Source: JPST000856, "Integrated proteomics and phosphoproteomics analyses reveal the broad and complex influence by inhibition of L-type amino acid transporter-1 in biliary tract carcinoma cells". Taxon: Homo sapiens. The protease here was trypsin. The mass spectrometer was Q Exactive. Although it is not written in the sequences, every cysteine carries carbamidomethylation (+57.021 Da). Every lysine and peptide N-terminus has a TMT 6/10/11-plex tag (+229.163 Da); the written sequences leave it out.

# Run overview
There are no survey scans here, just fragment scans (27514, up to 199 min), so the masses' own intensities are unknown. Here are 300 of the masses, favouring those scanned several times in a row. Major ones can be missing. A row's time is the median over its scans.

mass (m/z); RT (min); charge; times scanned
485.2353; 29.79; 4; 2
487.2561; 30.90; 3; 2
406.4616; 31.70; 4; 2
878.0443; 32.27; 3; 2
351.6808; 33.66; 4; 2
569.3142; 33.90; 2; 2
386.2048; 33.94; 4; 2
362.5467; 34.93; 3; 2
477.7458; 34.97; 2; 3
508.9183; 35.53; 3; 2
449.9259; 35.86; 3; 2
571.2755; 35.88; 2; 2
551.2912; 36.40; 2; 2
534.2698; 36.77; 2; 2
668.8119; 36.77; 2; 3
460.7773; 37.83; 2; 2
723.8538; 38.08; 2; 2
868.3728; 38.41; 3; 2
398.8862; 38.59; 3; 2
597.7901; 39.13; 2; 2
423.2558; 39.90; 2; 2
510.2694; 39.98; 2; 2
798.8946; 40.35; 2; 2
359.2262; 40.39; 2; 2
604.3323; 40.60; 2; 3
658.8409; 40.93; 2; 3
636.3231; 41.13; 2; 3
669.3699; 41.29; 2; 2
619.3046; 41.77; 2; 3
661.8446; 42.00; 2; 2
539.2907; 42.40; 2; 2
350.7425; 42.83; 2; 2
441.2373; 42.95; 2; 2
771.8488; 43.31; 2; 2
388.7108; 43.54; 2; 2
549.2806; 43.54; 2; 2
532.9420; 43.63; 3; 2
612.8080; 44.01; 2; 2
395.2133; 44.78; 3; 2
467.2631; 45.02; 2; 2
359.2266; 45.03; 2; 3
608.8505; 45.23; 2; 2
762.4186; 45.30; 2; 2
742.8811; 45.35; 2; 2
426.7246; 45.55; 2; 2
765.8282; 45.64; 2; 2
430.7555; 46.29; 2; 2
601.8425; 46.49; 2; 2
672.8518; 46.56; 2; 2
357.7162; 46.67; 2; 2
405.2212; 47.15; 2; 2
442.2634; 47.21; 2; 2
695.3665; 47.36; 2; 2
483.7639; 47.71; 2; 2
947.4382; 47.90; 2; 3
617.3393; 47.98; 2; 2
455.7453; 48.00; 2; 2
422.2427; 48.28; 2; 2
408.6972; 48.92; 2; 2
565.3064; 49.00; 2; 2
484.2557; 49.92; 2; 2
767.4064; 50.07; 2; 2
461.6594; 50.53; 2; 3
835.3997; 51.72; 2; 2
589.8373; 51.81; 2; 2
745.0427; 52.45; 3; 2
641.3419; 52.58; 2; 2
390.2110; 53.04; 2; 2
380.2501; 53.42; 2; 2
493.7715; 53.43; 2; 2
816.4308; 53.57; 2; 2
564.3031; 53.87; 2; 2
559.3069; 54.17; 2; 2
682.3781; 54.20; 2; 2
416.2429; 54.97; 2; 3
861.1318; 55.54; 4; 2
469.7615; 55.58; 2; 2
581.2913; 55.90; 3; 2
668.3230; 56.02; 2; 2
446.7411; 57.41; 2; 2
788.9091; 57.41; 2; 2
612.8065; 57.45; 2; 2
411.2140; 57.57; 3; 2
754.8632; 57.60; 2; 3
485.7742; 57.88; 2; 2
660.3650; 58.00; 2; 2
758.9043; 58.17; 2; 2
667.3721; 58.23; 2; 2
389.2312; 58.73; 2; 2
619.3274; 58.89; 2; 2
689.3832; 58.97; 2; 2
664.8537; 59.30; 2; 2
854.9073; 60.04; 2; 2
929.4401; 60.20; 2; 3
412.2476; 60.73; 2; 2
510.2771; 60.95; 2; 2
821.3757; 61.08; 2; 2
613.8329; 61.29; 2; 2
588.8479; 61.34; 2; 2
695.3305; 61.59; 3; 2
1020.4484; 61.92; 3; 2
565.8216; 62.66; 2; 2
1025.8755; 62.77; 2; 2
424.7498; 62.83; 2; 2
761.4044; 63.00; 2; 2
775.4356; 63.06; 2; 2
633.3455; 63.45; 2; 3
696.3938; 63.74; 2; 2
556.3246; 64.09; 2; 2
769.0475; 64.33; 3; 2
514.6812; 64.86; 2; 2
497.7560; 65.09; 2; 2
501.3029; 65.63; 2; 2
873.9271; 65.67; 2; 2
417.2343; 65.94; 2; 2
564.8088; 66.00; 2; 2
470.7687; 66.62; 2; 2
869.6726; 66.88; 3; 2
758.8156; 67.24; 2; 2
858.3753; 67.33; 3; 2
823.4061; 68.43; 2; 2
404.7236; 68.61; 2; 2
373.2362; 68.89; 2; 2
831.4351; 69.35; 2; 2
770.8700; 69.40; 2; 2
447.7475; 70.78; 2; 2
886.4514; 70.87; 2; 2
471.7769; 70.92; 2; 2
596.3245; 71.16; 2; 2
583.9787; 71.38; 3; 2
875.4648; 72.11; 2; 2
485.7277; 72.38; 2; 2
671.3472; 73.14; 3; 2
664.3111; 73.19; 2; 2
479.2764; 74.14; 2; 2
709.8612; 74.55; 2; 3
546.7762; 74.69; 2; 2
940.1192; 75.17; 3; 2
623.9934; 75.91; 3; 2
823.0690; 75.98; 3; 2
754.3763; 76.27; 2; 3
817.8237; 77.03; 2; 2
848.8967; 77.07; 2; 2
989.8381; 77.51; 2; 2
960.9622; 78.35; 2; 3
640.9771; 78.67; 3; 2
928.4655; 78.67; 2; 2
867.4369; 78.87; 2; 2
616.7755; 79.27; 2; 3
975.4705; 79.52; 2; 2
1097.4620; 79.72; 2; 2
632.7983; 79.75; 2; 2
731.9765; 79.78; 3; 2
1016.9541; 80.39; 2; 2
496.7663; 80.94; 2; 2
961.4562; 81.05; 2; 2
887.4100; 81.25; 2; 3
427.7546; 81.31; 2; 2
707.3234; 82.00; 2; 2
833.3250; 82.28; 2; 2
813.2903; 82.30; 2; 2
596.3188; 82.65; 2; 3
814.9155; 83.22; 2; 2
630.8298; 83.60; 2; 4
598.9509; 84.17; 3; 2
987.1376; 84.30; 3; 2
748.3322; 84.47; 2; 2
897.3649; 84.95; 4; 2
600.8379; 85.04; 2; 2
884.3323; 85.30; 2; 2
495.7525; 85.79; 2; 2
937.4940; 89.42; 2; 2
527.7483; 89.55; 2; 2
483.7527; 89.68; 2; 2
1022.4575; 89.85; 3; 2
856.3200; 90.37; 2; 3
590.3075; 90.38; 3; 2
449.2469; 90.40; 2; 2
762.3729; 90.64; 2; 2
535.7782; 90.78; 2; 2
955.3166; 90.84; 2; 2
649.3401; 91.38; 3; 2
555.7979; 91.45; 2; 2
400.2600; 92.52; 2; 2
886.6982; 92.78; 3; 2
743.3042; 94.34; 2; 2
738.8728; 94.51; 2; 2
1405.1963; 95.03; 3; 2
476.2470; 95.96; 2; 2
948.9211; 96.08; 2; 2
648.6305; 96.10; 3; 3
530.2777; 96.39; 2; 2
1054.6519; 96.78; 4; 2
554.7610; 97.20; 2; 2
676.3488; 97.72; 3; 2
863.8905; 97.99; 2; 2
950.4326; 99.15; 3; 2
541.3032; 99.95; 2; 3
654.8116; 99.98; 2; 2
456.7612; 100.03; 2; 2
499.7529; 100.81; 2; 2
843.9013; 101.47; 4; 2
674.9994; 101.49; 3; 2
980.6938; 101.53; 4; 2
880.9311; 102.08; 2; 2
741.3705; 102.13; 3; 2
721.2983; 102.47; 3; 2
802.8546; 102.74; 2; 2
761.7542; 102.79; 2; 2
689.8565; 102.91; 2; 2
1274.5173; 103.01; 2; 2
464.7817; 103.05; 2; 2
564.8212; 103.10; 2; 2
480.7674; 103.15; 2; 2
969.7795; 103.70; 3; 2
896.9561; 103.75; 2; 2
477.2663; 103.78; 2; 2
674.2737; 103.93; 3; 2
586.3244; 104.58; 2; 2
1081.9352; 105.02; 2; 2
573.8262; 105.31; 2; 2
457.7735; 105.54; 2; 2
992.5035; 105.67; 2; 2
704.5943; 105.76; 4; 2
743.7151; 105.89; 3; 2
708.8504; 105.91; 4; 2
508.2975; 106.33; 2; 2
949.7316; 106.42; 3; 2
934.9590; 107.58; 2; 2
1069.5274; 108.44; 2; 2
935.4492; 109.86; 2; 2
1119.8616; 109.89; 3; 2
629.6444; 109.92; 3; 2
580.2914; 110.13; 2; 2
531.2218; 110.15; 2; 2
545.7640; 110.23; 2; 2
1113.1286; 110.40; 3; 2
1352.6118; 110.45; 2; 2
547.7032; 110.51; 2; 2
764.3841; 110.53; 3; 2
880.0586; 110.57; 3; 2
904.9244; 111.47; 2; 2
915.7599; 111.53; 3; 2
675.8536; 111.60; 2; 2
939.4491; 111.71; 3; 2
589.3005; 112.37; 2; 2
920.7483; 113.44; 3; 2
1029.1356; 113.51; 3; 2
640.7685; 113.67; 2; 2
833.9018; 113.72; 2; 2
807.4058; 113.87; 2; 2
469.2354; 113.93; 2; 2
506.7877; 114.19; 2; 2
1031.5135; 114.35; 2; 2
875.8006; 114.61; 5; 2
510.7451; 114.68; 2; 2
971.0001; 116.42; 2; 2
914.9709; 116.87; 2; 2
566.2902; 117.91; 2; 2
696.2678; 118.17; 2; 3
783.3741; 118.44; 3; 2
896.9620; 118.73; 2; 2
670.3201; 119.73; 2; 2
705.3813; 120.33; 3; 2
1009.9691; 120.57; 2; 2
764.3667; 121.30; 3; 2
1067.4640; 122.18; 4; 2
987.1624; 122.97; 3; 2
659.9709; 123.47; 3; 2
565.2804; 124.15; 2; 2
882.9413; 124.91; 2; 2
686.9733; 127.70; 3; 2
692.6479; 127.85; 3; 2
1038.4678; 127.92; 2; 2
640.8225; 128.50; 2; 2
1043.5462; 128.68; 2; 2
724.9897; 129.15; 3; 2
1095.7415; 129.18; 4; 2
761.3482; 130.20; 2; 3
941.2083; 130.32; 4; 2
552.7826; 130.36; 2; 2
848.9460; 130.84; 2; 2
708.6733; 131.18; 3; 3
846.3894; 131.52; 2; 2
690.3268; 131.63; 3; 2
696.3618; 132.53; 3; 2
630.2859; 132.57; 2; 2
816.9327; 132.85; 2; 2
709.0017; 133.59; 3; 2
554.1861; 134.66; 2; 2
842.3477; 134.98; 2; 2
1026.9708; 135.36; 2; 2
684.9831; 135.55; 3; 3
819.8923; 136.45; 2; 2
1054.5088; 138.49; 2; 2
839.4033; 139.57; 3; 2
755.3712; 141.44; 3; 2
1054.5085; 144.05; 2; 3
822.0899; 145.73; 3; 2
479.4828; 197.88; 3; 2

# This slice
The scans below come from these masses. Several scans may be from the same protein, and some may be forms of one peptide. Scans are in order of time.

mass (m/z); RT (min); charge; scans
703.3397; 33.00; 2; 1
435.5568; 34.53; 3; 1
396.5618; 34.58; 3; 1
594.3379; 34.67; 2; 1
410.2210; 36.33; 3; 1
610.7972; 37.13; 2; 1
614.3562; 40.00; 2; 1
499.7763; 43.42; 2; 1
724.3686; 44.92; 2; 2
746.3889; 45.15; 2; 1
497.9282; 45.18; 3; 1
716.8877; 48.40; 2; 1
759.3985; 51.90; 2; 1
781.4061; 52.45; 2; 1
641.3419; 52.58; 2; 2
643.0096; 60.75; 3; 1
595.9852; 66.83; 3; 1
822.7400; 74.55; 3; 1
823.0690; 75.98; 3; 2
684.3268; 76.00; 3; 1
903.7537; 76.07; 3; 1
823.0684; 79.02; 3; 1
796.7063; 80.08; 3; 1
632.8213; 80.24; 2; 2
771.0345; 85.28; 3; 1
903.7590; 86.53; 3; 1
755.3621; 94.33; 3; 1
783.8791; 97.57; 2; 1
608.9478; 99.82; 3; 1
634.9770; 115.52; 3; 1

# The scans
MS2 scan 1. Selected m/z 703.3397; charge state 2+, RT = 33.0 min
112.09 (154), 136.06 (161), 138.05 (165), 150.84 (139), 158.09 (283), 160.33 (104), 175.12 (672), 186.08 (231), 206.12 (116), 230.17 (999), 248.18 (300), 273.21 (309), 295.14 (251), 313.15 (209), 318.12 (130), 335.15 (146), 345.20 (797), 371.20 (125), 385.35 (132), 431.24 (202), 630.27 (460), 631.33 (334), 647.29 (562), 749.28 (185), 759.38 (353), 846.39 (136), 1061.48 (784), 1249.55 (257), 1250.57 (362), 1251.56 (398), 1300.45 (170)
Assignments:
m/z 175.12: y1
m/z 335.15: y2
m/z 647.29: y5
m/z 846.39: y7
m/z 1061.48: y9
m/z 345.20: b1
m/z 631.33: b4
m/z 759.38: b5
m/z 158.09: y1-NH3
m/z 318.12: y2-NH3
m/z 630.27: y5-NH3
m/z 295.14: internal-QPS-H2O
m/z 313.15: internal-QPS
m/z 112.09: imm R-NH3
m/z 230.17: whole tag
Best match: N(deam)SQAQPSQCR
Chance of being right: 99%
From: Methionyl-tRNA formyltransferase, mitochondrial (MTFMT, Q96DP5)

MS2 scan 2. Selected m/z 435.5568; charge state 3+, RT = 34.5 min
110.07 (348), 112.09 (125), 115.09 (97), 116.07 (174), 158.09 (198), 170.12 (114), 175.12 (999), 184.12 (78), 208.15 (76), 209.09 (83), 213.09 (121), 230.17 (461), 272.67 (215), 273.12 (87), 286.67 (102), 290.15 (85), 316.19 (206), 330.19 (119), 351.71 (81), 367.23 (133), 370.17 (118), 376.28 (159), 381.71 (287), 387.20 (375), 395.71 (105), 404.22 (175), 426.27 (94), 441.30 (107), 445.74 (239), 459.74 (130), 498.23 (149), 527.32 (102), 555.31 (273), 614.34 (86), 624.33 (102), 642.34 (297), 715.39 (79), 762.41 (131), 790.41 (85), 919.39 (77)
Assignments:
m/z 175.12: y1
m/z 290.15: y2
m/z 387.20: y3
m/z 790.41: b5
m/z 395.71: b5++
m/z 459.74: b6++
m/z 158.09: y1-NH3
m/z 273.12: y2-NH3
m/z 370.17: y3-NH3
m/z 498.23: y4-NH3
m/z 426.27: b2-NH3
m/z 762.41: a5
m/z 112.09: imm R-NH3
m/z 230.17: whole tag
Best match: GRMDTQPDR
Chance of being right: 98%
From: GAS2-like protein 1 (GAS2L1, Q99501)

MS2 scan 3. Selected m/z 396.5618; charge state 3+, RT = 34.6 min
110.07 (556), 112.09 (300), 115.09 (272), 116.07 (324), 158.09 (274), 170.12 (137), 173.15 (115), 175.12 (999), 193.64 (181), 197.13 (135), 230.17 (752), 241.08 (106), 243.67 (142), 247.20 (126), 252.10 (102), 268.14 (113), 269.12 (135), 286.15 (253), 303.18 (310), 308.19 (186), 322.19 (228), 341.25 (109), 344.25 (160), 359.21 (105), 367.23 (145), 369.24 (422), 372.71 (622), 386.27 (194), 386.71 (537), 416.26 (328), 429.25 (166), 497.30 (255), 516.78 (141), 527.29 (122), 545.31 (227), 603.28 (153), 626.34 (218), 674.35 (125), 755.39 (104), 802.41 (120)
Assignments:
m/z 175.12: y1
m/z 303.18: y2
m/z 416.26: y3
m/z 545.31: y4
m/z 674.35: y5
m/z 802.41: y6
m/z 268.14: y6+++
m/z 386.27: b1
m/z 193.64: b1++
m/z 322.19: b3++
m/z 386.71: b4++
m/z 158.09: y1-NH3
m/z 286.15: y2-NH3
m/z 527.29: y4-H2O
m/z 497.30: b2-NH3
m/z 626.34: b3-NH3
m/z 755.39: b4-NH3
m/z 112.09: imm R-NH3
m/z 230.17: whole tag
Best match: RQEELQR
Chance of being right: 99%
From: Cytochrome c oxidase assembly factor 4 homolog, mitochondrial (COA4, Q9NYJ1) (or a close relative)

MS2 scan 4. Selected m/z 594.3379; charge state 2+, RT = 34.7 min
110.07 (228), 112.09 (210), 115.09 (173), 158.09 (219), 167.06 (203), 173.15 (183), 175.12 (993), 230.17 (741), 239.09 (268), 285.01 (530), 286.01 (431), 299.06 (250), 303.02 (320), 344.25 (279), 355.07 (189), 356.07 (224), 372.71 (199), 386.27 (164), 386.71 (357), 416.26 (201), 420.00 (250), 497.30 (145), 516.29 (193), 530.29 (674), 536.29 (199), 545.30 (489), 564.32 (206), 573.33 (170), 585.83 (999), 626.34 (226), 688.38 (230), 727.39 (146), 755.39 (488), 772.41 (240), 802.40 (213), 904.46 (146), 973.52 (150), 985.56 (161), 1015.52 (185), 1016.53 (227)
The same neutral mass as scan 3, at another charge and at about the same time. Recurring here: scan 3's b1, b4++, y1, y3, y4 and y6.
Assignments:
m/z 175.12: y1
m/z 416.26: y3
m/z 545.30: y4
m/z 802.40: y6
m/z 386.27: b1
m/z 772.41: b4
m/z 386.71: b4++
m/z 158.09: y1-NH3
m/z 497.30: b2-NH3
m/z 626.34: b3-NH3
m/z 755.39: b4-NH3
m/z 585.83: precursor-NH3++
m/z 112.09: imm R-NH3
m/z 230.17: whole tag
Best match: RQEELQR
Chance of being right: 90%
From: Cytochrome c oxidase assembly factor 4 homolog, mitochondrial (COA4, Q9NYJ1) (or a close relative)

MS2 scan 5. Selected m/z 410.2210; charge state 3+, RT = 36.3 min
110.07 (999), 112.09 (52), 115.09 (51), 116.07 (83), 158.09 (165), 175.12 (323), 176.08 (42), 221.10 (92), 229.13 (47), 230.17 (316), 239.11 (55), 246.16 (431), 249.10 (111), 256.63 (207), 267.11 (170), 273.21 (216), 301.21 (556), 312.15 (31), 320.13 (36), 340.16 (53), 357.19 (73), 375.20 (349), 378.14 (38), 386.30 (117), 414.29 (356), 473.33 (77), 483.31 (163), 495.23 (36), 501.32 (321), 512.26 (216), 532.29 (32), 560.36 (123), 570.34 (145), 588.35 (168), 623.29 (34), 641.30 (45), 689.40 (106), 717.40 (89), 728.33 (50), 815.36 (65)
Assignments:
m/z 175.12: y1
m/z 246.16: y2
m/z 375.20: y3
m/z 512.26: y4
m/z 256.63: y4++
m/z 641.30: y5
m/z 728.33: y6
m/z 815.36: y7
m/z 301.21: b1
m/z 414.29: b2
m/z 501.32: b3
m/z 588.35: b4
m/z 717.40: b5
m/z 158.09: y1-NH3
m/z 229.13: y2-NH3
m/z 357.19: y3-H2O
m/z 495.23: y4-NH3
m/z 483.31: b3-H2O
m/z 570.34: b4-H2O
m/z 273.21: a1
m/z 386.30: a2
m/z 473.33: a3
m/z 560.36: a4
m/z 689.40: a5
m/z 239.11: internal-Q(deam)H-CO
m/z 267.11: internal-Q(deam)H
m/z 110.07: imm H
m/z 112.09: imm R-NH3
m/z 230.17: whole tag
Best match: ALSSQ(deam)HQ(deam)AR
Chance of being right: 99%
From: Endoplasmic reticulum chaperone BiP (HSPA5, P11021)

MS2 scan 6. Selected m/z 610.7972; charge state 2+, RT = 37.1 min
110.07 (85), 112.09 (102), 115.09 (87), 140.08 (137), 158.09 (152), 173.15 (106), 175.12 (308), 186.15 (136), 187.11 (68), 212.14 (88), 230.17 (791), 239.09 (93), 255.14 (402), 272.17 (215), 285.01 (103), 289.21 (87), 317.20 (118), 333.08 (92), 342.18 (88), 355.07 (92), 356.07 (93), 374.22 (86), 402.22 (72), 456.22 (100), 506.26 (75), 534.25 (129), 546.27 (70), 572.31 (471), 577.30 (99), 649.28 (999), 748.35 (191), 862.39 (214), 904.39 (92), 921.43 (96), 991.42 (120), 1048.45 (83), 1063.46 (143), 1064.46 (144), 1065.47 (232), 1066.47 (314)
Assignments:
m/z 175.12: y1
m/z 272.17: y2
m/z 572.31: y5
m/z 904.39: y8
m/z 317.20: b1
m/z 374.22: b2
m/z 534.25: b3
m/z 649.28: b4
m/z 748.35: b5
m/z 862.39: b6
m/z 158.09: y1-NH3
m/z 255.14: y2-NH3
m/z 342.18: y3-NH3
m/z 456.22: y4-NH3
m/z 289.21: a1
m/z 506.26: a3
m/z 333.08: internal-GCD
m/z 112.09: imm R-NH3
m/z 230.17: whole tag
Best match: SGCDVNSPR
Chance of being right: 99%
From: Rabankyrin-5 (ANKFY1, Q9P2R3)

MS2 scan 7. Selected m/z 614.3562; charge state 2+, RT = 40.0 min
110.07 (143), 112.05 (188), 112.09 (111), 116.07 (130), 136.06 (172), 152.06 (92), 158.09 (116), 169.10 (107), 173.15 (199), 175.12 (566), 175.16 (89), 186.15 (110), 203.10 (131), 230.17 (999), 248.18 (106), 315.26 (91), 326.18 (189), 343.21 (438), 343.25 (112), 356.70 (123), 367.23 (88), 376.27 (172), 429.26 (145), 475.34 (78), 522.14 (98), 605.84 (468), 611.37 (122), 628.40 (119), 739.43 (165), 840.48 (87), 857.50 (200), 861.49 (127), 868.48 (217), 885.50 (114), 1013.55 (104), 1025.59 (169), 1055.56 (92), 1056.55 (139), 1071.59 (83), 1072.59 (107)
Assignments:
m/z 376.27: y1
m/z 475.34: y2
m/z 861.49: y6
m/z 367.23: b1
m/z 605.84: precursor-NH3++
m/z 110.07: imm H
m/z 230.17: whole tag
Best match: HGEAQ(deam)VK
Chance of being right: 30%
Other contenders: IREQEPAR (confidence 20%); HEGIADK (confidence 5%)
More than one peptide fits the precursor and some of the fragments.
From: Phosphoglycerate mutase 1 (PGAM1, P18669) (or a close relative), if the peptide is right

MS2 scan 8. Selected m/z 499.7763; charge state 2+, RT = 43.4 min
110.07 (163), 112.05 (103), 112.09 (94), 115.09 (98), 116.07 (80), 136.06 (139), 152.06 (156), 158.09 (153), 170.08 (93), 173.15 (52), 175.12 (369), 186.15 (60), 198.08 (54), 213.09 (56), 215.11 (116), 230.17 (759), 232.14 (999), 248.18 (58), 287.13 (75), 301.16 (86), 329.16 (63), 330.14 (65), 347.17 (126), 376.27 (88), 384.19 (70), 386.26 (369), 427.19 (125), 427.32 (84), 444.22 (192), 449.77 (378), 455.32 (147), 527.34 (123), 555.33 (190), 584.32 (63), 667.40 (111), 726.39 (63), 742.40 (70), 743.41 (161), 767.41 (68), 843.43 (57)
Assignments:
m/z 175.12: y1
m/z 232.14: y2
m/z 347.17: y3
m/z 444.22: y4
m/z 555.33: b3
m/z 767.41: b5
m/z 158.09: y1-NH3
m/z 215.11: y2-NH3
m/z 329.16: y3-H2O
m/z 330.14: y3-NH3
m/z 427.19: y4-NH3
m/z 527.34: a3
m/z 213.09: internal-PD
m/z 112.09: imm R-NH3
m/z 230.17: whole tag
Best match: N(deam)PLPDGR
Chance of being right: 85%
From: Endothelin-converting enzyme 2 (ECE2, P0DPD6) (or a close relative)

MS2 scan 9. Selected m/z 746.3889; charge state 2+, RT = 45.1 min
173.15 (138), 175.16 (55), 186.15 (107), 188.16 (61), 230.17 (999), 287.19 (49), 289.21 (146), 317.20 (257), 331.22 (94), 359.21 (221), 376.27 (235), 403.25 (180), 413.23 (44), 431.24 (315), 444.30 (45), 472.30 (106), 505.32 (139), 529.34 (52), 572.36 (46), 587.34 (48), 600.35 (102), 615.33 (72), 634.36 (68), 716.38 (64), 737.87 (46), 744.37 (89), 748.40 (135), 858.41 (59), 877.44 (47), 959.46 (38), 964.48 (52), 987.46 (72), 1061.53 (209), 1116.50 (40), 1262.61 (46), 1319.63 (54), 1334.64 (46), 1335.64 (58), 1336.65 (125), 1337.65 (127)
Assignments:
m/z 376.27: y1
m/z 505.32: y2
m/z 634.36: y3
m/z 748.40: y4
m/z 877.44: y5
m/z 964.48: y6
m/z 1061.53: y7
m/z 317.20: b1
m/z 431.24: b2
m/z 615.33: b4
m/z 744.37: b5
m/z 858.41: b6
m/z 987.46: b7
m/z 1116.50: b8
m/z 413.23: b2-H2O
m/z 289.21: a1
m/z 403.25: a2
m/z 587.34: a4
m/z 716.38: a5
m/z 959.46: a7
m/z 737.87: precursor-NH3++
m/z 230.17: whole tag
Best match: SNPSENEEK
Chance of being right: 99%
From: DnaJ homolog subfamily C member 3 (DNAJC3, Q13217)

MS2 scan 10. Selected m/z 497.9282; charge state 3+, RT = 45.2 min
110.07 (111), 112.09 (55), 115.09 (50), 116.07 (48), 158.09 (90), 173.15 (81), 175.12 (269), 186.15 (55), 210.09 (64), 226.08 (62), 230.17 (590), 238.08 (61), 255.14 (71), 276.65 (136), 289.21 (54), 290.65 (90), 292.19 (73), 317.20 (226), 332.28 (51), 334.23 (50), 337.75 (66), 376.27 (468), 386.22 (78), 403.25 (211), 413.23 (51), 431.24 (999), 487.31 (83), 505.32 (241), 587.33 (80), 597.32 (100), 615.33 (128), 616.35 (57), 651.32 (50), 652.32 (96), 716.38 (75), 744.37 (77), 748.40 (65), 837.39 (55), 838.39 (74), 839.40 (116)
Same neutral mass as scan 9, in a different charge state and at about the same time. The peaks in common include scan 9's b1, b2, b4, b5, y1, y2 and y4.
Assignments:
m/z 376.27: y1
m/z 505.32: y2
m/z 748.40: y4
m/z 317.20: b1
m/z 431.24: b2
m/z 615.33: b4
m/z 744.37: b5
m/z 487.31: y2-H2O
m/z 616.35: y3-H2O
m/z 413.23: b2-H2O
m/z 597.32: b4-H2O
m/z 289.21: a1
m/z 403.25: a2
m/z 587.33: a4
m/z 716.38: a5
m/z 230.17: whole tag
Best match: SNPSENEEK
Chance of being right: 99%
From: DnaJ homolog subfamily C member 3 (DNAJC3, Q13217)

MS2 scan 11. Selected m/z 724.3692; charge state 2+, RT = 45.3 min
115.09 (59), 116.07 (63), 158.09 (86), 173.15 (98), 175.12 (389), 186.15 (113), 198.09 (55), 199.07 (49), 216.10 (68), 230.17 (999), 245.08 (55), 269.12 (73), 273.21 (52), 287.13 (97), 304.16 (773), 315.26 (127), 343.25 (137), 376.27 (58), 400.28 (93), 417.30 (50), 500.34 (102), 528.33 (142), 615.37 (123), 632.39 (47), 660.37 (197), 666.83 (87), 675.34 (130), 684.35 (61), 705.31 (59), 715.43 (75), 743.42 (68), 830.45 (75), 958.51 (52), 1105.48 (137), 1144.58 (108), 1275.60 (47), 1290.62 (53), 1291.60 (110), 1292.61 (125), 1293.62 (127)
Assignments:
m/z 175.12: y1
m/z 304.16: y2
m/z 705.31: y6
m/z 1105.48: y10
m/z 343.25: b1
m/z 400.28: b2
m/z 528.33: b3
m/z 615.37: b4
m/z 743.42: b5
m/z 830.45: b6
m/z 958.51: b7
m/z 1144.58: b9
m/z 158.09: y1-NH3
m/z 287.13: y2-NH3
m/z 315.26: a1
m/z 500.34: a3
m/z 715.43: a5
m/z 198.09: internal-QS-H2O
m/z 216.10: internal-QS
m/z 245.08: internal-DE
m/z 230.17: whole tag
Best match: LGQSQSQADER
Chance of being right: 99%
From: Uncharacterized protein C6orf132 (C6orf132, Q5T0Z8)

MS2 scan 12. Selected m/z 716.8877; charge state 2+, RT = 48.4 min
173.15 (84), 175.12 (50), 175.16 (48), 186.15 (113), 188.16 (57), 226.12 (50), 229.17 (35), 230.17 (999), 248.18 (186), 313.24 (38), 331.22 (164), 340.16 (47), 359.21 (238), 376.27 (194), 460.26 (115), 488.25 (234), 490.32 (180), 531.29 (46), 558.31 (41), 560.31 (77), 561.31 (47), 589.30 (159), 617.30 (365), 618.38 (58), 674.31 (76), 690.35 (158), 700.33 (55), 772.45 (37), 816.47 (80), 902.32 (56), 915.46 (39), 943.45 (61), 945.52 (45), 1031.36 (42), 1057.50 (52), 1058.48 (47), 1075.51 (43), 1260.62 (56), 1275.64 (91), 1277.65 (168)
Assignments:
m/z 376.27: y1
m/z 490.32: y2
m/z 618.38: y3
m/z 816.47: y5
m/z 945.52: y6
m/z 359.21: b1
m/z 488.25: b2
m/z 617.30: b3
m/z 943.45: b6
m/z 1057.50: b7
m/z 700.33: b4-H2O
m/z 331.22: a1
m/z 460.26: a2
m/z 589.30: a3
m/z 915.46: a6
m/z 226.12: internal-PQ
m/z 340.16: internal-PQN
m/z 230.17: whole tag
Best match: EEQ(deam)TPQNK
Chance of being right: 99%
From: L-lactate dehydrogenase A chain (LDHA, P00338)

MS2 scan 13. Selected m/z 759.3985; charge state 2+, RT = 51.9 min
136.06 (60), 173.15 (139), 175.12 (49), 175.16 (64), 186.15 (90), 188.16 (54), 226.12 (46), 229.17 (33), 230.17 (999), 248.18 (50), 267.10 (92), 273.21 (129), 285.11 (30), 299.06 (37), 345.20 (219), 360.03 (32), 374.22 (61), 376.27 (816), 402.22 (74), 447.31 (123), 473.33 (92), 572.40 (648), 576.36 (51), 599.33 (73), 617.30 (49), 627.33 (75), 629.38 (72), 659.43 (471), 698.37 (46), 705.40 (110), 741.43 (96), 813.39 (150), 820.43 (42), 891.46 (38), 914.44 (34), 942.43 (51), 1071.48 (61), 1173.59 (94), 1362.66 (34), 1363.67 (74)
Assignments:
m/z 376.27: y1
m/z 447.31: y2
m/z 576.36: y3
m/z 705.40: y4
m/z 820.43: y5
m/z 891.46: y6
m/z 1173.59: y9
m/z 345.20: b1
m/z 402.22: b2
m/z 627.33: b4
m/z 698.37: b5
m/z 813.39: b6
m/z 942.43: b7
m/z 1071.48: b8
m/z 374.22: a2
m/z 599.33: a4
m/z 914.44: a7
m/z 230.17: whole tag
Best match: DGPQADEEAK
Chance of being right: 99%
From: AP-1 complex subunit gamma-like 2 (AP1G2, O75843)

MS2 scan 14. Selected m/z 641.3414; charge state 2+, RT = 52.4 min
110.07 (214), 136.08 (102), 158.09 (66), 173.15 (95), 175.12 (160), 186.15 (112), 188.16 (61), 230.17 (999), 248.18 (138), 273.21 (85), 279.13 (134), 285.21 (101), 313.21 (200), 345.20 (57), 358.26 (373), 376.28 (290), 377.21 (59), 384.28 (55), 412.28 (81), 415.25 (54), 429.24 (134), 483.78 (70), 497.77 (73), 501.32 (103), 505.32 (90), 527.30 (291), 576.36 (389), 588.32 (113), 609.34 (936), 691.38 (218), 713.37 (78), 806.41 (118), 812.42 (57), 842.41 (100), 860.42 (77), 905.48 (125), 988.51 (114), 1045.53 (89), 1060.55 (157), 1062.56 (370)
Assignments:
m/z 376.28: y1
m/z 505.32: y2
m/z 576.36: y3
m/z 691.38: y4
m/z 806.41: y5
m/z 905.48: y6
m/z 377.21: b1
m/z 358.26: y1-H2O
m/z 412.28: b2-CH4SO
m/z 527.30: b3-CH4SO
m/z 713.37: b5-CH4SO
m/z 842.41: b6-CH4SO
m/z 609.34: precursor-CH4SO++
m/z 230.17: whole tag
Best match: M(ox)VN(deam)DAEK
Chance of being right: 99%
From: Endoplasmic reticulum chaperone BiP (HSPA5, P11021)

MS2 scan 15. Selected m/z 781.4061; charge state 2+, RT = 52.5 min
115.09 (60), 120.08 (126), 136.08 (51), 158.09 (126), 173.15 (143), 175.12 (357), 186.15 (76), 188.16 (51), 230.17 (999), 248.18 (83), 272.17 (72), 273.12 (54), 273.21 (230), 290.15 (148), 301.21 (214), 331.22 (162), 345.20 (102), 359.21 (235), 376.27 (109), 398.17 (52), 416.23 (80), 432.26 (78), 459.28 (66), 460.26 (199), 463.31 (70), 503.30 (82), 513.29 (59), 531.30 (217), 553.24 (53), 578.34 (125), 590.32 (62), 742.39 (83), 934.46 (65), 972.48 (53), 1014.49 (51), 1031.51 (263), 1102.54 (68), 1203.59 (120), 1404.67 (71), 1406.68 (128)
Assignments:
m/z 175.12: y1
m/z 590.32: y5
m/z 934.46: y9
m/z 1031.51: y10
m/z 1102.54: y11
m/z 1203.59: y12
m/z 359.21: b1
m/z 460.26: b2
m/z 531.30: b3
m/z 742.39: b6
m/z 972.48: b8
m/z 158.09: y1-NH3
m/z 1014.49: y10-NH3
m/z 513.29: b3-H2O
m/z 331.22: a1
m/z 432.26: a2
m/z 230.17: whole tag
Best match: ETAPGGTESQSLR
Chance of being right: 99%
From: Rho GTPase-activating protein 18 (ARHGAP18, Q8N392)

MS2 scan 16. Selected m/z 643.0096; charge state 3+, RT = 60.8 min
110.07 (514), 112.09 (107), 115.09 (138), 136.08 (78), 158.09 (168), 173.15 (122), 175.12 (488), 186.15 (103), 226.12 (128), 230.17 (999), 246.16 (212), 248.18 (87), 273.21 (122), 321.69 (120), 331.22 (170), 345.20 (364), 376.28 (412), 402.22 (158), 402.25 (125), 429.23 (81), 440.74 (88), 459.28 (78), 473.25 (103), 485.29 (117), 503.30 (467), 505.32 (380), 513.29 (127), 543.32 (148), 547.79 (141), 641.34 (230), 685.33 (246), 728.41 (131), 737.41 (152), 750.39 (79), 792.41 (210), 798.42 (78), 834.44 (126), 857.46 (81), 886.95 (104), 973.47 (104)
Assignments:
m/z 376.28: y1
m/z 505.32: y2
m/z 321.69: y3++
m/z 331.22: b1
m/z 402.25: b2
m/z 503.30: b3
m/z 728.41: b5
m/z 857.46: b6
m/z 485.29: b3-H2O
m/z 110.07: imm H
m/z 230.17: whole tag
Best match: TATPQQ(deam)AQ(deam)EVHEK
Chance of being right: 90%
Other contenders: TATPQQ(deam)AQEVHEK selected as M+1 (confidence 10%)
The 1 Da shift has two readings: isotope or deamidation.
From: Triosephosphate isomerase (TPI1, P60174)

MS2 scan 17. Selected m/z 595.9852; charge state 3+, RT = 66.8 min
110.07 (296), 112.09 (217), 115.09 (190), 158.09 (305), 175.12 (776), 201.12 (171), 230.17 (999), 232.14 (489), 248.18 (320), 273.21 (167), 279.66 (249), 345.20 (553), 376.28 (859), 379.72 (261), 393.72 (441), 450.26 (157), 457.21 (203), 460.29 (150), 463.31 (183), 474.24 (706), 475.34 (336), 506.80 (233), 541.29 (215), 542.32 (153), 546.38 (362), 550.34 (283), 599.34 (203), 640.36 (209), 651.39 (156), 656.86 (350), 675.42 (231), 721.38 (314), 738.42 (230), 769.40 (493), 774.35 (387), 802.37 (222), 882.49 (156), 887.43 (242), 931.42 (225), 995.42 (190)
Assignments:
m/z 175.12: y1
m/z 474.24: y4
m/z 774.35: y7
m/z 887.43: y8
m/z 721.38: y13++
m/z 345.20: b1
m/z 279.66: b3++
m/z 393.72: b5++
m/z 450.26: b6++
m/z 506.80: b7++
m/z 542.32: b8++
m/z 599.34: b9++
m/z 656.86: b10++
m/z 158.09: y1-NH3
m/z 457.21: y4-NH3
m/z 541.29: b3-NH3
m/z 640.36: b4-NH3
m/z 769.40: b5-NH3
m/z 882.49: b6-NH3
m/z 112.09: imm R-NH3
m/z 230.17: whole tag
Best match: N(deam)GRVEIIANDQGNR
Chance of being right: 99%
From: Endoplasmic reticulum chaperone BiP (HSPA5, P11021)

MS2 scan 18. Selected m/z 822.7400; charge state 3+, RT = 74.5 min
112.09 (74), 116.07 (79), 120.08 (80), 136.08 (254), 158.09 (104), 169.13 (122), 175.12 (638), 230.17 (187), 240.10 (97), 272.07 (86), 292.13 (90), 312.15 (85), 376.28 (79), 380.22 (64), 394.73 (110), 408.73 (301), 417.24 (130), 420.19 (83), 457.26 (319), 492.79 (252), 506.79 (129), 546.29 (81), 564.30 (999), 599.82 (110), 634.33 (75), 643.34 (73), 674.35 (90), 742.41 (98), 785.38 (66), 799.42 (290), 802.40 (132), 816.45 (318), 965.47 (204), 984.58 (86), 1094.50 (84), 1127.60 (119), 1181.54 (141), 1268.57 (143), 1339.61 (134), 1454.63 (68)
Assignments:
m/z 175.12: y1
m/z 417.24: y3
m/z 546.29: y4
m/z 674.35: y5
m/z 802.40: y6
m/z 965.47: y7
m/z 1094.50: y8
m/z 1181.54: y9
m/z 1268.57: y10
m/z 1339.61: y11
m/z 1454.63: y12
m/z 380.22: b5++
m/z 816.45: b6
m/z 408.73: b6++
m/z 457.26: b7++
m/z 506.79: b8++
m/z 1127.60: b9
m/z 564.30: b9++
m/z 599.82: b10++
m/z 643.34: b11++
m/z 158.09: y1-NH3
m/z 785.38: y6-NH3
m/z 742.41: b5-NH3
m/z 799.42: b6-NH3
m/z 634.33: b11-H2O++
m/z 292.13: internal-YQ
m/z 312.15: internal-PVD
m/z 420.19: internal-YQQ
m/z 112.09: imm R-NH3
m/z 136.08: imm Y
m/z 230.17: whole tag
Best match: RQTSGGPVDASSEYQQELER
Chance of being right: 99%
From: ATP synthase peripheral stalk subunit F6, mitochondrial (ATP5PF, P18859)

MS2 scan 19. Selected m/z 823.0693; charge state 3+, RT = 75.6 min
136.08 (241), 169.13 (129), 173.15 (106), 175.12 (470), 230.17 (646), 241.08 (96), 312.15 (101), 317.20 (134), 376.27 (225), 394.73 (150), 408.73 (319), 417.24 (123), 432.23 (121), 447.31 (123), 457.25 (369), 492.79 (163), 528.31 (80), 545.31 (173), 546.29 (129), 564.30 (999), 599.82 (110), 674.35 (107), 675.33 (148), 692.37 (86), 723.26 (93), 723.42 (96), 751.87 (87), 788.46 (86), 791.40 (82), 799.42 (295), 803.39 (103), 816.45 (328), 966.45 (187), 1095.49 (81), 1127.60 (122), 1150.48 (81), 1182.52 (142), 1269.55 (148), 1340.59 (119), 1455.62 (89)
Relative to scan 18, this peptide measures about 0.99 Da heavier. The peaks in common include that scan's b6++, b7++, b9, b9++, b10++, y1, y3 and y4. Shifted by that mass: scan 18's y5 to 675.33, y6 to 803.39, y7 to 966.45, y8 to 1095.49, y9 to 1182.52.
Assignments:
m/z 175.12: y1
m/z 417.24: y3
m/z 546.29: y4
m/z 675.33: y5
m/z 803.39: y6
m/z 966.45: y7
m/z 1095.49: y8
m/z 1182.52: y9
m/z 1269.55: y10
m/z 1340.59: y11
m/z 1455.62: y12
m/z 816.45: b6
m/z 408.73: b6++
m/z 457.25: b7++
m/z 1127.60: b9
m/z 564.30: b9++
m/z 599.82: b10++
m/z 799.42: b6-NH3
m/z 788.46: a6
m/z 312.15: internal-PVD
m/z 136.08: imm Y
m/z 230.17: whole tag
Best match: RQTSGGPVDASSEYQQ(deam)ELER
Chance of being right: 80%
Other contenders: RQTSGGPVDASSEYQ(deam)QELER (confidence 15%)
Same sequence; the site is what is uncertain.
From: ATP synthase peripheral stalk subunit F6, mitochondrial (ATP5PF, P18859)

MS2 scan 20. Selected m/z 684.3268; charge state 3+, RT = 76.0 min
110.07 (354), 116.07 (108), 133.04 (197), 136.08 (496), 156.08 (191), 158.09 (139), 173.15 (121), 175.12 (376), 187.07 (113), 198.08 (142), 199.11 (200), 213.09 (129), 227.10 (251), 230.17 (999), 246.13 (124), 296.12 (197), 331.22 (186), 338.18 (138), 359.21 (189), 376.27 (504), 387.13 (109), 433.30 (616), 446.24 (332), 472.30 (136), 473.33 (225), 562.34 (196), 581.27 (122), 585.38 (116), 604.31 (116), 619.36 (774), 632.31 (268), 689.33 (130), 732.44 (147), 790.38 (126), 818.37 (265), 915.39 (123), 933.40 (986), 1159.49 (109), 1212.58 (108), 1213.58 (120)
Assignments:
m/z 376.27: y1
m/z 433.30: y2
m/z 562.34: y3
m/z 619.36: y4
m/z 732.44: y5
m/z 331.22: b1
m/z 446.24: b2
m/z 632.31: b4
m/z 689.33: b5
m/z 818.37: b6
m/z 933.40: b7
m/z 1159.49: b9
m/z 915.39: b7-H2O
m/z 604.31: a4
m/z 790.38: a6
m/z 187.07: internal-GE
m/z 199.11: internal-PE-CO
m/z 213.09: internal-DP
m/z 227.10: internal-PE
m/z 387.13: internal-PEC
m/z 133.04: imm C(cam)
m/z 230.17: whole tag
Best match: TDGEGEDPECLGEGK
Chance of being right: 99%
From: Immunity-related GTPase family Q protein (IRGQ, Q8WZA9)

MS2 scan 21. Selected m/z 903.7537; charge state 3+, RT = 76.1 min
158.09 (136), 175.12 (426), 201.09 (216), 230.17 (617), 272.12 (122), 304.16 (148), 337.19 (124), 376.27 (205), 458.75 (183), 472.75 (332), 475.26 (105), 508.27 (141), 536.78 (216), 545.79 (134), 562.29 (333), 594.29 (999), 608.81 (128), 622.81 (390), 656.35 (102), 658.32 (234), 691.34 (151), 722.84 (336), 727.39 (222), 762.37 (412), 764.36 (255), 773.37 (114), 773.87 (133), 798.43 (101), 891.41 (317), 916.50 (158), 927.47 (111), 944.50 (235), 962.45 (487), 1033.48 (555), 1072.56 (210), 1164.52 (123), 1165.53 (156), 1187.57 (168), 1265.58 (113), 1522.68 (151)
Assignments:
m/z 175.12: y1
m/z 475.26: y4
m/z 562.29: y5
m/z 691.34: y6
m/z 762.37: y7
m/z 891.41: y8
m/z 962.45: y9
m/z 1033.48: y10
m/z 1164.52: y11
m/z 1265.58: y12
m/z 1522.68: y15
m/z 337.19: b4++
m/z 944.50: b7
m/z 472.75: b7++
m/z 508.27: b8++
m/z 1072.56: b9
m/z 536.78: b9++
m/z 1187.57: b10
m/z 594.29: b10++
m/z 622.81: b11++
m/z 658.32: b12++
m/z 722.84: b13++
m/z 773.37: b14++
m/z 158.09: y1-NH3
m/z 656.35: b4-NH3
m/z 727.39: b5-NH3
m/z 798.43: b6-NH3
m/z 927.47: b7-NH3
m/z 764.36: b14-H2O++
m/z 916.50: a7
m/z 201.09: internal-EA
m/z 272.12: internal-EAA
m/z 230.17: whole tag
m/z 773.87: b14++ M+1
m/z 1165.53: y11 M+1
Best match: ARSEAAEAGN(deam)GAETMAAEAESAQTR
Chance of being right: 99%
From: A-kinase anchor protein 8 (AKAP8, O43823)

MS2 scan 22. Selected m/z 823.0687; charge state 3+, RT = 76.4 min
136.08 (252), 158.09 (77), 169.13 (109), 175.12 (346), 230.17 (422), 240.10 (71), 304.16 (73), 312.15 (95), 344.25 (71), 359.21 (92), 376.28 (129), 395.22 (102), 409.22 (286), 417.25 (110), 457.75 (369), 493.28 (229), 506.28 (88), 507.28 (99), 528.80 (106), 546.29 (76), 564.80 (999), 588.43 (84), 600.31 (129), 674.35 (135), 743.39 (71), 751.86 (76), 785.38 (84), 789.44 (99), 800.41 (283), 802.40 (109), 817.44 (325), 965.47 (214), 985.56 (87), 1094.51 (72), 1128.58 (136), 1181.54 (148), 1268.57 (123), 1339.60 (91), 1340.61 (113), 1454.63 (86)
Relative to scan 18, this peptide measures about 0.99 Da heavier. Recurring here: scan 18's y5, y6, y7, y8, y9, y10, y11 and y12. Moved by the same mass, divided by the ion's charge: scan 18's b6 to 817.44, b6++ to 409.22, b7++ to 457.75, b8++ to 507.28, b9 to 1128.58.
Assignments:
m/z 175.12: y1
m/z 304.16: y2
m/z 417.25: y3
m/z 546.29: y4
m/z 674.35: y5
m/z 802.40: y6
m/z 965.47: y7
m/z 1094.51: y8
m/z 1181.54: y9
m/z 1268.57: y10
m/z 1339.60: y11
m/z 1454.63: y12
m/z 817.44: b6
m/z 409.22: b6++
m/z 457.75: b7++
m/z 507.28: b8++
m/z 1128.58: b9
m/z 564.80: b9++
m/z 600.31: b10++
m/z 751.86: b13++
m/z 158.09: y1-NH3
m/z 785.38: y6-NH3
m/z 743.39: b5-NH3
m/z 800.41: b6-NH3
m/z 789.44: a6
m/z 312.15: internal-PVD
m/z 136.08: imm Y
m/z 230.17: whole tag
m/z 1340.61: y11 M+1
Best match: RQ(deam)TSGGPVDASSEYQQELER
Chance of being right: 95%
From: ATP synthase peripheral stalk subunit F6, mitochondrial (ATP5PF, P18859)

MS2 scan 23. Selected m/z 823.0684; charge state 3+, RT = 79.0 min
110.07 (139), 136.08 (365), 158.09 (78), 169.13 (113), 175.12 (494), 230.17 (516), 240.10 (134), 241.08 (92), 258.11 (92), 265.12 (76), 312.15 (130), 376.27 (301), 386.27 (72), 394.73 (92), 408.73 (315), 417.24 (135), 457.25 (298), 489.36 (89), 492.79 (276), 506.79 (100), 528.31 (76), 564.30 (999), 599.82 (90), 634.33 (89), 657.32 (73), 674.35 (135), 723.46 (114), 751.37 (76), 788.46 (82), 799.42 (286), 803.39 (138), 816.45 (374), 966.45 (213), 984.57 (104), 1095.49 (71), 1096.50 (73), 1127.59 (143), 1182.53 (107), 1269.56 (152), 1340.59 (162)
Same precursor as scan 22, but 3 min later. A modification may sit on another residue here, which would move the fragments between the two sites. Shared peaks include that scan's y1, y3 and y5.
Assignments:
m/z 175.12: y1
m/z 417.24: y3
m/z 674.35: y5
m/z 803.39: y6
m/z 966.45: y7
m/z 1095.49: y8
m/z 1182.53: y9
m/z 1269.56: y10
m/z 1340.59: y11
m/z 386.27: b1
m/z 816.45: b6
m/z 408.73: b6++
m/z 457.25: b7++
m/z 506.79: b8++
m/z 1127.59: b9
m/z 564.30: b9++
m/z 599.82: b10++
m/z 751.37: b13++
m/z 158.09: y1-NH3
m/z 657.32: y5-NH3
m/z 799.42: b6-NH3
m/z 634.33: b11-H2O++
m/z 788.46: a6
m/z 258.11: internal-Q(deam)Q
m/z 312.15: internal-PVD
m/z 136.08: imm Y
m/z 230.17: whole tag
m/z 1096.50: y8 M+1
Best match: RQTSGGPVDASSEYQ(deam)QELER
Chance of being right: 98%
From: ATP synthase peripheral stalk subunit F6, mitochondrial (ATP5PF, P18859)

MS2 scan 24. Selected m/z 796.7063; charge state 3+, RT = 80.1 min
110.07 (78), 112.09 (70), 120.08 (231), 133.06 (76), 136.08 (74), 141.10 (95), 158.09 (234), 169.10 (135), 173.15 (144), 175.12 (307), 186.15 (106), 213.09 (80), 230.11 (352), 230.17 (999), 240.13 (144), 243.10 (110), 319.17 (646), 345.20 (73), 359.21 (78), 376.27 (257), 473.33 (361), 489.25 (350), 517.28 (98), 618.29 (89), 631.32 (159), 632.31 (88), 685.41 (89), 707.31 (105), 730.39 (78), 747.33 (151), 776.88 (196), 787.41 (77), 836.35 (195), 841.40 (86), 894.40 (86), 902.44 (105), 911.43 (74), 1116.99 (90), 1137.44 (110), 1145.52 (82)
Assignments:
m/z 175.12: y1
m/z 319.17: y3
m/z 707.31: y6
m/z 836.35: y7
m/z 1137.44: y10
m/z 489.25: b3
m/z 618.29: b4
m/z 747.33: b5
m/z 894.40: b6
m/z 776.88: b10++
m/z 841.40: b11++
m/z 158.09: y1-NH3
m/z 112.09: imm R-NH3
m/z 120.08: imm F
m/z 230.17: whole tag
Best match: SGDEEFKGEDELCDSGR
Chance of being right: 99%
From: A-kinase anchor protein 8 (AKAP8, O43823)

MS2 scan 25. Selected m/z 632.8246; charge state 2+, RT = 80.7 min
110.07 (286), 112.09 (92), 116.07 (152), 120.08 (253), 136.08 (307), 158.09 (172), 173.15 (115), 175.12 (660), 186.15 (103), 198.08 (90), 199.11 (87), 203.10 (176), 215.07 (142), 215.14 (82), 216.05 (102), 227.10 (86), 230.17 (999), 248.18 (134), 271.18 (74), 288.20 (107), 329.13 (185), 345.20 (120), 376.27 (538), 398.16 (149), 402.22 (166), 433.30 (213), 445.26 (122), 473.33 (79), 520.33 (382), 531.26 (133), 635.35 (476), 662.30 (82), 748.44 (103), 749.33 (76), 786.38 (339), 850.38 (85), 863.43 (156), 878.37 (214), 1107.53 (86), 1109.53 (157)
Assignments:
m/z 175.12: y1
m/z 288.20: y2
m/z 863.43: y7
m/z 402.22: b2
m/z 531.26: b3
m/z 662.30: b4
m/z 749.33: b5
m/z 878.37: b6
m/z 158.09: y1-NH3
m/z 271.18: y2-NH3
m/z 850.38: a6
m/z 112.09: imm R-NH3
m/z 230.17: whole tag
Best match: GN(deam)EMSEVLR
Chance of being right: 98%
From: V-type proton ATPase catalytic subunit A (ATP6V1A, P38606)

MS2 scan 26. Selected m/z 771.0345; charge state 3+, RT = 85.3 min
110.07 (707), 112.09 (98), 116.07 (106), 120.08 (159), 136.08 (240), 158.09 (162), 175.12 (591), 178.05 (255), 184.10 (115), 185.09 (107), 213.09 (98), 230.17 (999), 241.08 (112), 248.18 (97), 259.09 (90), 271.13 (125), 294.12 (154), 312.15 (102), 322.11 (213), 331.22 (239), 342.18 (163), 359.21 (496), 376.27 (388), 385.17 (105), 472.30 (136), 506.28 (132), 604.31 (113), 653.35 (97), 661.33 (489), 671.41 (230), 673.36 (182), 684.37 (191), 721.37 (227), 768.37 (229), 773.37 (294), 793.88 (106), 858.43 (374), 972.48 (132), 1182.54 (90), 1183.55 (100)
Against scan 22, the neutral mass is about 156.10 Da lighter. Recurring here: that scan's y1. Shifted by that mass: that scan's b6 to 661.33 (b5 here), b9 to 972.48 (b8 here).
Assignments:
m/z 175.12: y1
m/z 359.21: b1
m/z 604.31: b4
m/z 661.33: b5
m/z 972.48: b8
m/z 158.09: y1-NH3
m/z 331.22: a1
m/z 312.15: internal-PVD
m/z 112.09: imm R-NH3
m/z 136.08: imm Y
m/z 230.17: whole tag
Best match: Q(deam)TSGGPVDASSEYQQELER
Chance of being right: 85%
From: ATP synthase peripheral stalk subunit F6, mitochondrial (ATP5PF, P18859)

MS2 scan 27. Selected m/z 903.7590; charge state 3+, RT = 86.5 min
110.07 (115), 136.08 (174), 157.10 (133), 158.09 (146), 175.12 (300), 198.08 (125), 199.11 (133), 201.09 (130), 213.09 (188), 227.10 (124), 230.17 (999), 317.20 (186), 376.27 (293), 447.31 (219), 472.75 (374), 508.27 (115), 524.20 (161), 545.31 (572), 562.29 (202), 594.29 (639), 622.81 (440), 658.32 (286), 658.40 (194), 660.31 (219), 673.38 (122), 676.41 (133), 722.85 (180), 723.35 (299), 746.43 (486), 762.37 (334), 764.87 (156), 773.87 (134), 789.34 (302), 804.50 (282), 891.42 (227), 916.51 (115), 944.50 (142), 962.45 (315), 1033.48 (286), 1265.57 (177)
The same precursor as scan 21, but 10 min later. The peaks in common include scan 21's b13++, y1, y5, y7, y8, y9, y10 and y12.
Assignments:
m/z 175.12: y1
m/z 562.29: y5
m/z 762.37: y7
m/z 891.42: y8
m/z 962.45: y9
m/z 1033.48: y10
m/z 1265.57: y12
m/z 673.38: b4
m/z 944.50: b7
m/z 472.75: b7++
m/z 508.27: b8++
m/z 594.29: b10++
m/z 622.81: b11++
m/z 658.32: b12++
m/z 722.85: b13++
m/z 158.09: y1-NH3
m/z 764.87: b14-NH3++
m/z 916.51: a7
m/z 201.09: internal-EA
m/z 230.17: whole tag
m/z 723.35: b13++ M+1
Best match: ARSEAAEAGN(deam)GAETMAAEAESAQTR
Chance of being right: 98%
From: A-kinase anchor protein 8 (AKAP8, O43823)

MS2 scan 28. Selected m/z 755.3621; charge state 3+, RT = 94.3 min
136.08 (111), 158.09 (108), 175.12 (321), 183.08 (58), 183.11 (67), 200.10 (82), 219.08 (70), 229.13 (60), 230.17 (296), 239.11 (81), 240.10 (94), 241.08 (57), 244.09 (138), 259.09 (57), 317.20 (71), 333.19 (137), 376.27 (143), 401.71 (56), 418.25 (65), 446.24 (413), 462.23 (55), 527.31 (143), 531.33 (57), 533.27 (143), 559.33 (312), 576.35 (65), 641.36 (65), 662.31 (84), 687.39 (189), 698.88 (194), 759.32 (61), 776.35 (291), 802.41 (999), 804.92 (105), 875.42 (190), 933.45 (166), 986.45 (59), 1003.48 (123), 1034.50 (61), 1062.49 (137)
Assignments:
m/z 175.12: y1
m/z 333.19: y3
m/z 462.23: y4
m/z 533.27: y5
m/z 662.31: y6
m/z 776.35: y7
m/z 875.42: y8
m/z 1003.48: y9
m/z 317.20: b1
m/z 446.24: b2
m/z 559.33: b3
m/z 687.39: b4
m/z 802.41: b5
m/z 933.45: b6
m/z 1062.49: b7
m/z 158.09: y1-NH3
m/z 229.13: y2-NH3
m/z 759.32: y7-NH3
m/z 986.45: y9-NH3
m/z 418.25: a2
m/z 531.33: a3
m/z 1034.50: a7
m/z 200.10: internal-AQ
m/z 244.09: internal-QD
m/z 230.17: whole tag
Best match: SELQDMEAQQVNEAESAR
Chance of being right: 99%
From: Golgin subfamily A member 5 (GOLGA5, Q8TBA6)

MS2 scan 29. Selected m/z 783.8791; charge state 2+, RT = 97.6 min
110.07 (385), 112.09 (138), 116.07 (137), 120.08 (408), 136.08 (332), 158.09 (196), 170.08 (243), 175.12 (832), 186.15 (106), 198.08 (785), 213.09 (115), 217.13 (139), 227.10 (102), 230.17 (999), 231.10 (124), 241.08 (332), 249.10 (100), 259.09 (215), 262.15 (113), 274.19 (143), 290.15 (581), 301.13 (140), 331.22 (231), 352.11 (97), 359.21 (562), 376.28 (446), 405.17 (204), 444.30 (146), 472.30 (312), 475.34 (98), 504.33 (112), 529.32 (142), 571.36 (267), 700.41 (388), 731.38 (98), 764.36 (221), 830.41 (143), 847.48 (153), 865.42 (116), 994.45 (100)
Assignments:
m/z 175.12: y1
m/z 290.15: y2
m/z 405.17: y3
m/z 359.21: b1
m/z 472.30: b2
m/z 571.36: b3
m/z 700.41: b4
m/z 847.48: b5
m/z 158.09: y1-NH3
m/z 331.22: a1
m/z 444.30: a2
m/z 112.09: imm R-NH3
m/z 120.08: imm F
m/z 230.17: whole tag
Best match: ELVEFAQ(deam)DDDR
Chance of being right: 90%
From: Clathrin interactor 1 (CLINT1, Q14677)

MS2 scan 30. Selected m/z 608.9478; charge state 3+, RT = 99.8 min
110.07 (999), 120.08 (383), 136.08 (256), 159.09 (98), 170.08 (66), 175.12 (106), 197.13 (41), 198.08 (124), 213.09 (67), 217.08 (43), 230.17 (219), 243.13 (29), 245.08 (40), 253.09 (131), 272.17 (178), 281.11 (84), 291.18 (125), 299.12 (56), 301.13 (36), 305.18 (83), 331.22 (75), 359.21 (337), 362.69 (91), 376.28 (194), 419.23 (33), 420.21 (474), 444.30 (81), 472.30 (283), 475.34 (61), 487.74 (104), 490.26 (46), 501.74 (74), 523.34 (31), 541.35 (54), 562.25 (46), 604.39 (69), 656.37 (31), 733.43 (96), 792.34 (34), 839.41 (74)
Assignments:
m/z 359.21: b1
m/z 472.30: b2
m/z 305.18: b3++
m/z 362.69: b4++
m/z 839.41: b5
m/z 420.21: b5++
m/z 501.74: b6++
m/z 243.13: y2-H2O
m/z 331.22: a1
m/z 444.30: a2
m/z 217.08: internal-DE-CO
m/z 245.08: internal-DE
m/z 253.09: internal-HD
m/z 301.13: internal-YH
m/z 110.07: imm H
m/z 120.08: imm F
m/z 136.08: imm Y
m/z 230.17: whole tag
Best match: Q(deam)LHDDYFYHDEL
Chance of being right: 98%
From: Reticulocalbin-2 (RCN2, Q14257)

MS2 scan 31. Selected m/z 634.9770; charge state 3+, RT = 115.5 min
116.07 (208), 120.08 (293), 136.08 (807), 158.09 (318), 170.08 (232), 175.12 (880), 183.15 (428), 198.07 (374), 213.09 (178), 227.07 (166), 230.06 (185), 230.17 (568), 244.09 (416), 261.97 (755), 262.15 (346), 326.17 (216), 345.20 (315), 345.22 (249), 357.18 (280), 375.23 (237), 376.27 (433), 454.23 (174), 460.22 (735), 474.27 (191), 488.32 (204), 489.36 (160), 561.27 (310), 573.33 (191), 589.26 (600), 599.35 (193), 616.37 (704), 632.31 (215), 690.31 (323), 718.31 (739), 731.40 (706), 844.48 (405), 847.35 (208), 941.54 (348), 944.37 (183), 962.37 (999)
Assignments:
m/z 175.12: y1
m/z 262.15: y2
m/z 375.23: y3
m/z 488.32: y4
m/z 616.37: y5
m/z 731.40: y6
m/z 844.48: y7
m/z 941.54: y8
m/z 345.20: b1
m/z 460.22: b2
m/z 589.26: b3
m/z 718.31: b4
m/z 847.35: b5
m/z 962.37: b6
m/z 158.09: y1-NH3
m/z 599.35: y5-NH3
m/z 944.37: b6-H2O
m/z 561.27: a3
m/z 690.31: a4
m/z 213.09: internal-DP
m/z 244.09: internal-DQ
m/z 326.17: internal-DPL
m/z 357.18: internal-LDQ
m/z 454.23: internal-PLDQ
m/z 230.17: whole tag
Best match: DDEEEDPLDQLISR
Chance of being right: 99%
From: Cytochrome c oxidase assembly factor 4 homolog, mitochondrial (COA4, Q9NYJ1)

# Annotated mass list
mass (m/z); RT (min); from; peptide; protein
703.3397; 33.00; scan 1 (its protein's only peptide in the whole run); N(deam)SQAQPSQCR; MTFMT (rests on one peptide)
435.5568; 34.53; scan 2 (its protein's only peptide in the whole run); GRMDTQPDR; GAS2L1 (rests on one peptide)
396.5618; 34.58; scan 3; RQEELQR; COA4 (or a close relative)
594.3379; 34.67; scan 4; RQEELQR; COA4 (or a close relative)
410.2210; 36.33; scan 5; ALSSQ(deam)HQ(deam)AR; HSPA5
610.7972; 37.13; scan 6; SGCDVNSPR; ANKFY1
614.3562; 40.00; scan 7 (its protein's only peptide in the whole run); HGEAQ(deam)VK (only a guess); PGAM1 (or a close relative), if the peptide is right (rests on one peptide)
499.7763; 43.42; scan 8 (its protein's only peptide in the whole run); N(deam)PLPDGR; ECE2 (or a close relative) (rests on one peptide)
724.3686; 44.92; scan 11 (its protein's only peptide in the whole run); LGQSQSQADER; C6orf132 (rests on one peptide)
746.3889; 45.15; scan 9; SNPSENEEK; DNAJC3
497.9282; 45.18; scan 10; SNPSENEEK; DNAJC3
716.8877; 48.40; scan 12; EEQ(deam)TPQNK; LDHA
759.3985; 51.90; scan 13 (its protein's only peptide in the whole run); DGPQADEEAK; AP1G2 (rests on one peptide)
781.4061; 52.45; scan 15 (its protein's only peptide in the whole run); ETAPGGTESQSLR; ARHGAP18 (rests on one peptide)
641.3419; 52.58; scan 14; M(ox)VN(deam)DAEK; HSPA5
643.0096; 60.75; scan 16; TATPQQ(deam)AQ(deam)EVHEK; TPI1
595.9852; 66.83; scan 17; N(deam)GRVEIIANDQGNR; HSPA5
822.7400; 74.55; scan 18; RQTSGGPVDASSEYQQELER; ATP5PF
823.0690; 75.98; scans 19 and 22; RQ(deam)TSGGPVDASSEYQQELER; ATP5PF
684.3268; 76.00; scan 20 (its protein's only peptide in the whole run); TDGEGEDPECLGEGK; IRGQ (rests on one peptide)
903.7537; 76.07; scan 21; ARSEAAEAGN(deam)GAETMAAEAESAQTR; AKAP8
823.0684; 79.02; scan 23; RQTSGGPVDASSEYQ(deam)QELER; ATP5PF
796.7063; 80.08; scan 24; SGDEEFKGEDELCDSGR; AKAP8
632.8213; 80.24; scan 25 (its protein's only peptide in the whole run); GN(deam)EMSEVLR; ATP6V1A (rests on one peptide)
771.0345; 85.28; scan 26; Q(deam)TSGGPVDASSEYQQELER; ATP5PF
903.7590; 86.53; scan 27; ARSEAAEAGN(deam)GAETMAAEAESAQTR; AKAP8
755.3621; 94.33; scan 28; SELQDMEAQQVNEAESAR; GOLGA5
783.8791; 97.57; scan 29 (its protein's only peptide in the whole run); ELVEFAQ(deam)DDDR; CLINT1 (rests on one peptide)
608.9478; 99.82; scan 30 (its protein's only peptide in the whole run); Q(deam)LHDDYFYHDEL; RCN2 (rests on one peptide)
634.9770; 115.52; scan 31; DDEEEDPLDQLISR; COA4

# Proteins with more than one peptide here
- Scans 3, 4 and 31: 2 peptides of Cytochrome c oxidase assembly factor 4 homolog, mitochondrial (COA4, Q9NYJ1). These scans cover residues 18-31 and 72-78 of its 87 residues. 1 of the peptides could also come from a close relative.
- Scans 5, 14 and 17: 3 peptides of Endoplasmic reticulum chaperone BiP (HSPA5, P11021). These scans cover residues 47-60, 298-306 and 541-547 of its 654 residues.
- Scans 18, 19, 22, 23 and 26: 2 peptides of ATP synthase peripheral stalk subunit F6, mitochondrial (ATP5PF, P18859). These scans cover residues 54-73 of its 108 residues.
- Scans 21, 24 and 27: 2 peptides of A-kinase anchor protein 8 (AKAP8, O43823). These scans cover residues 339-355 and 642-666 of its 692 residues.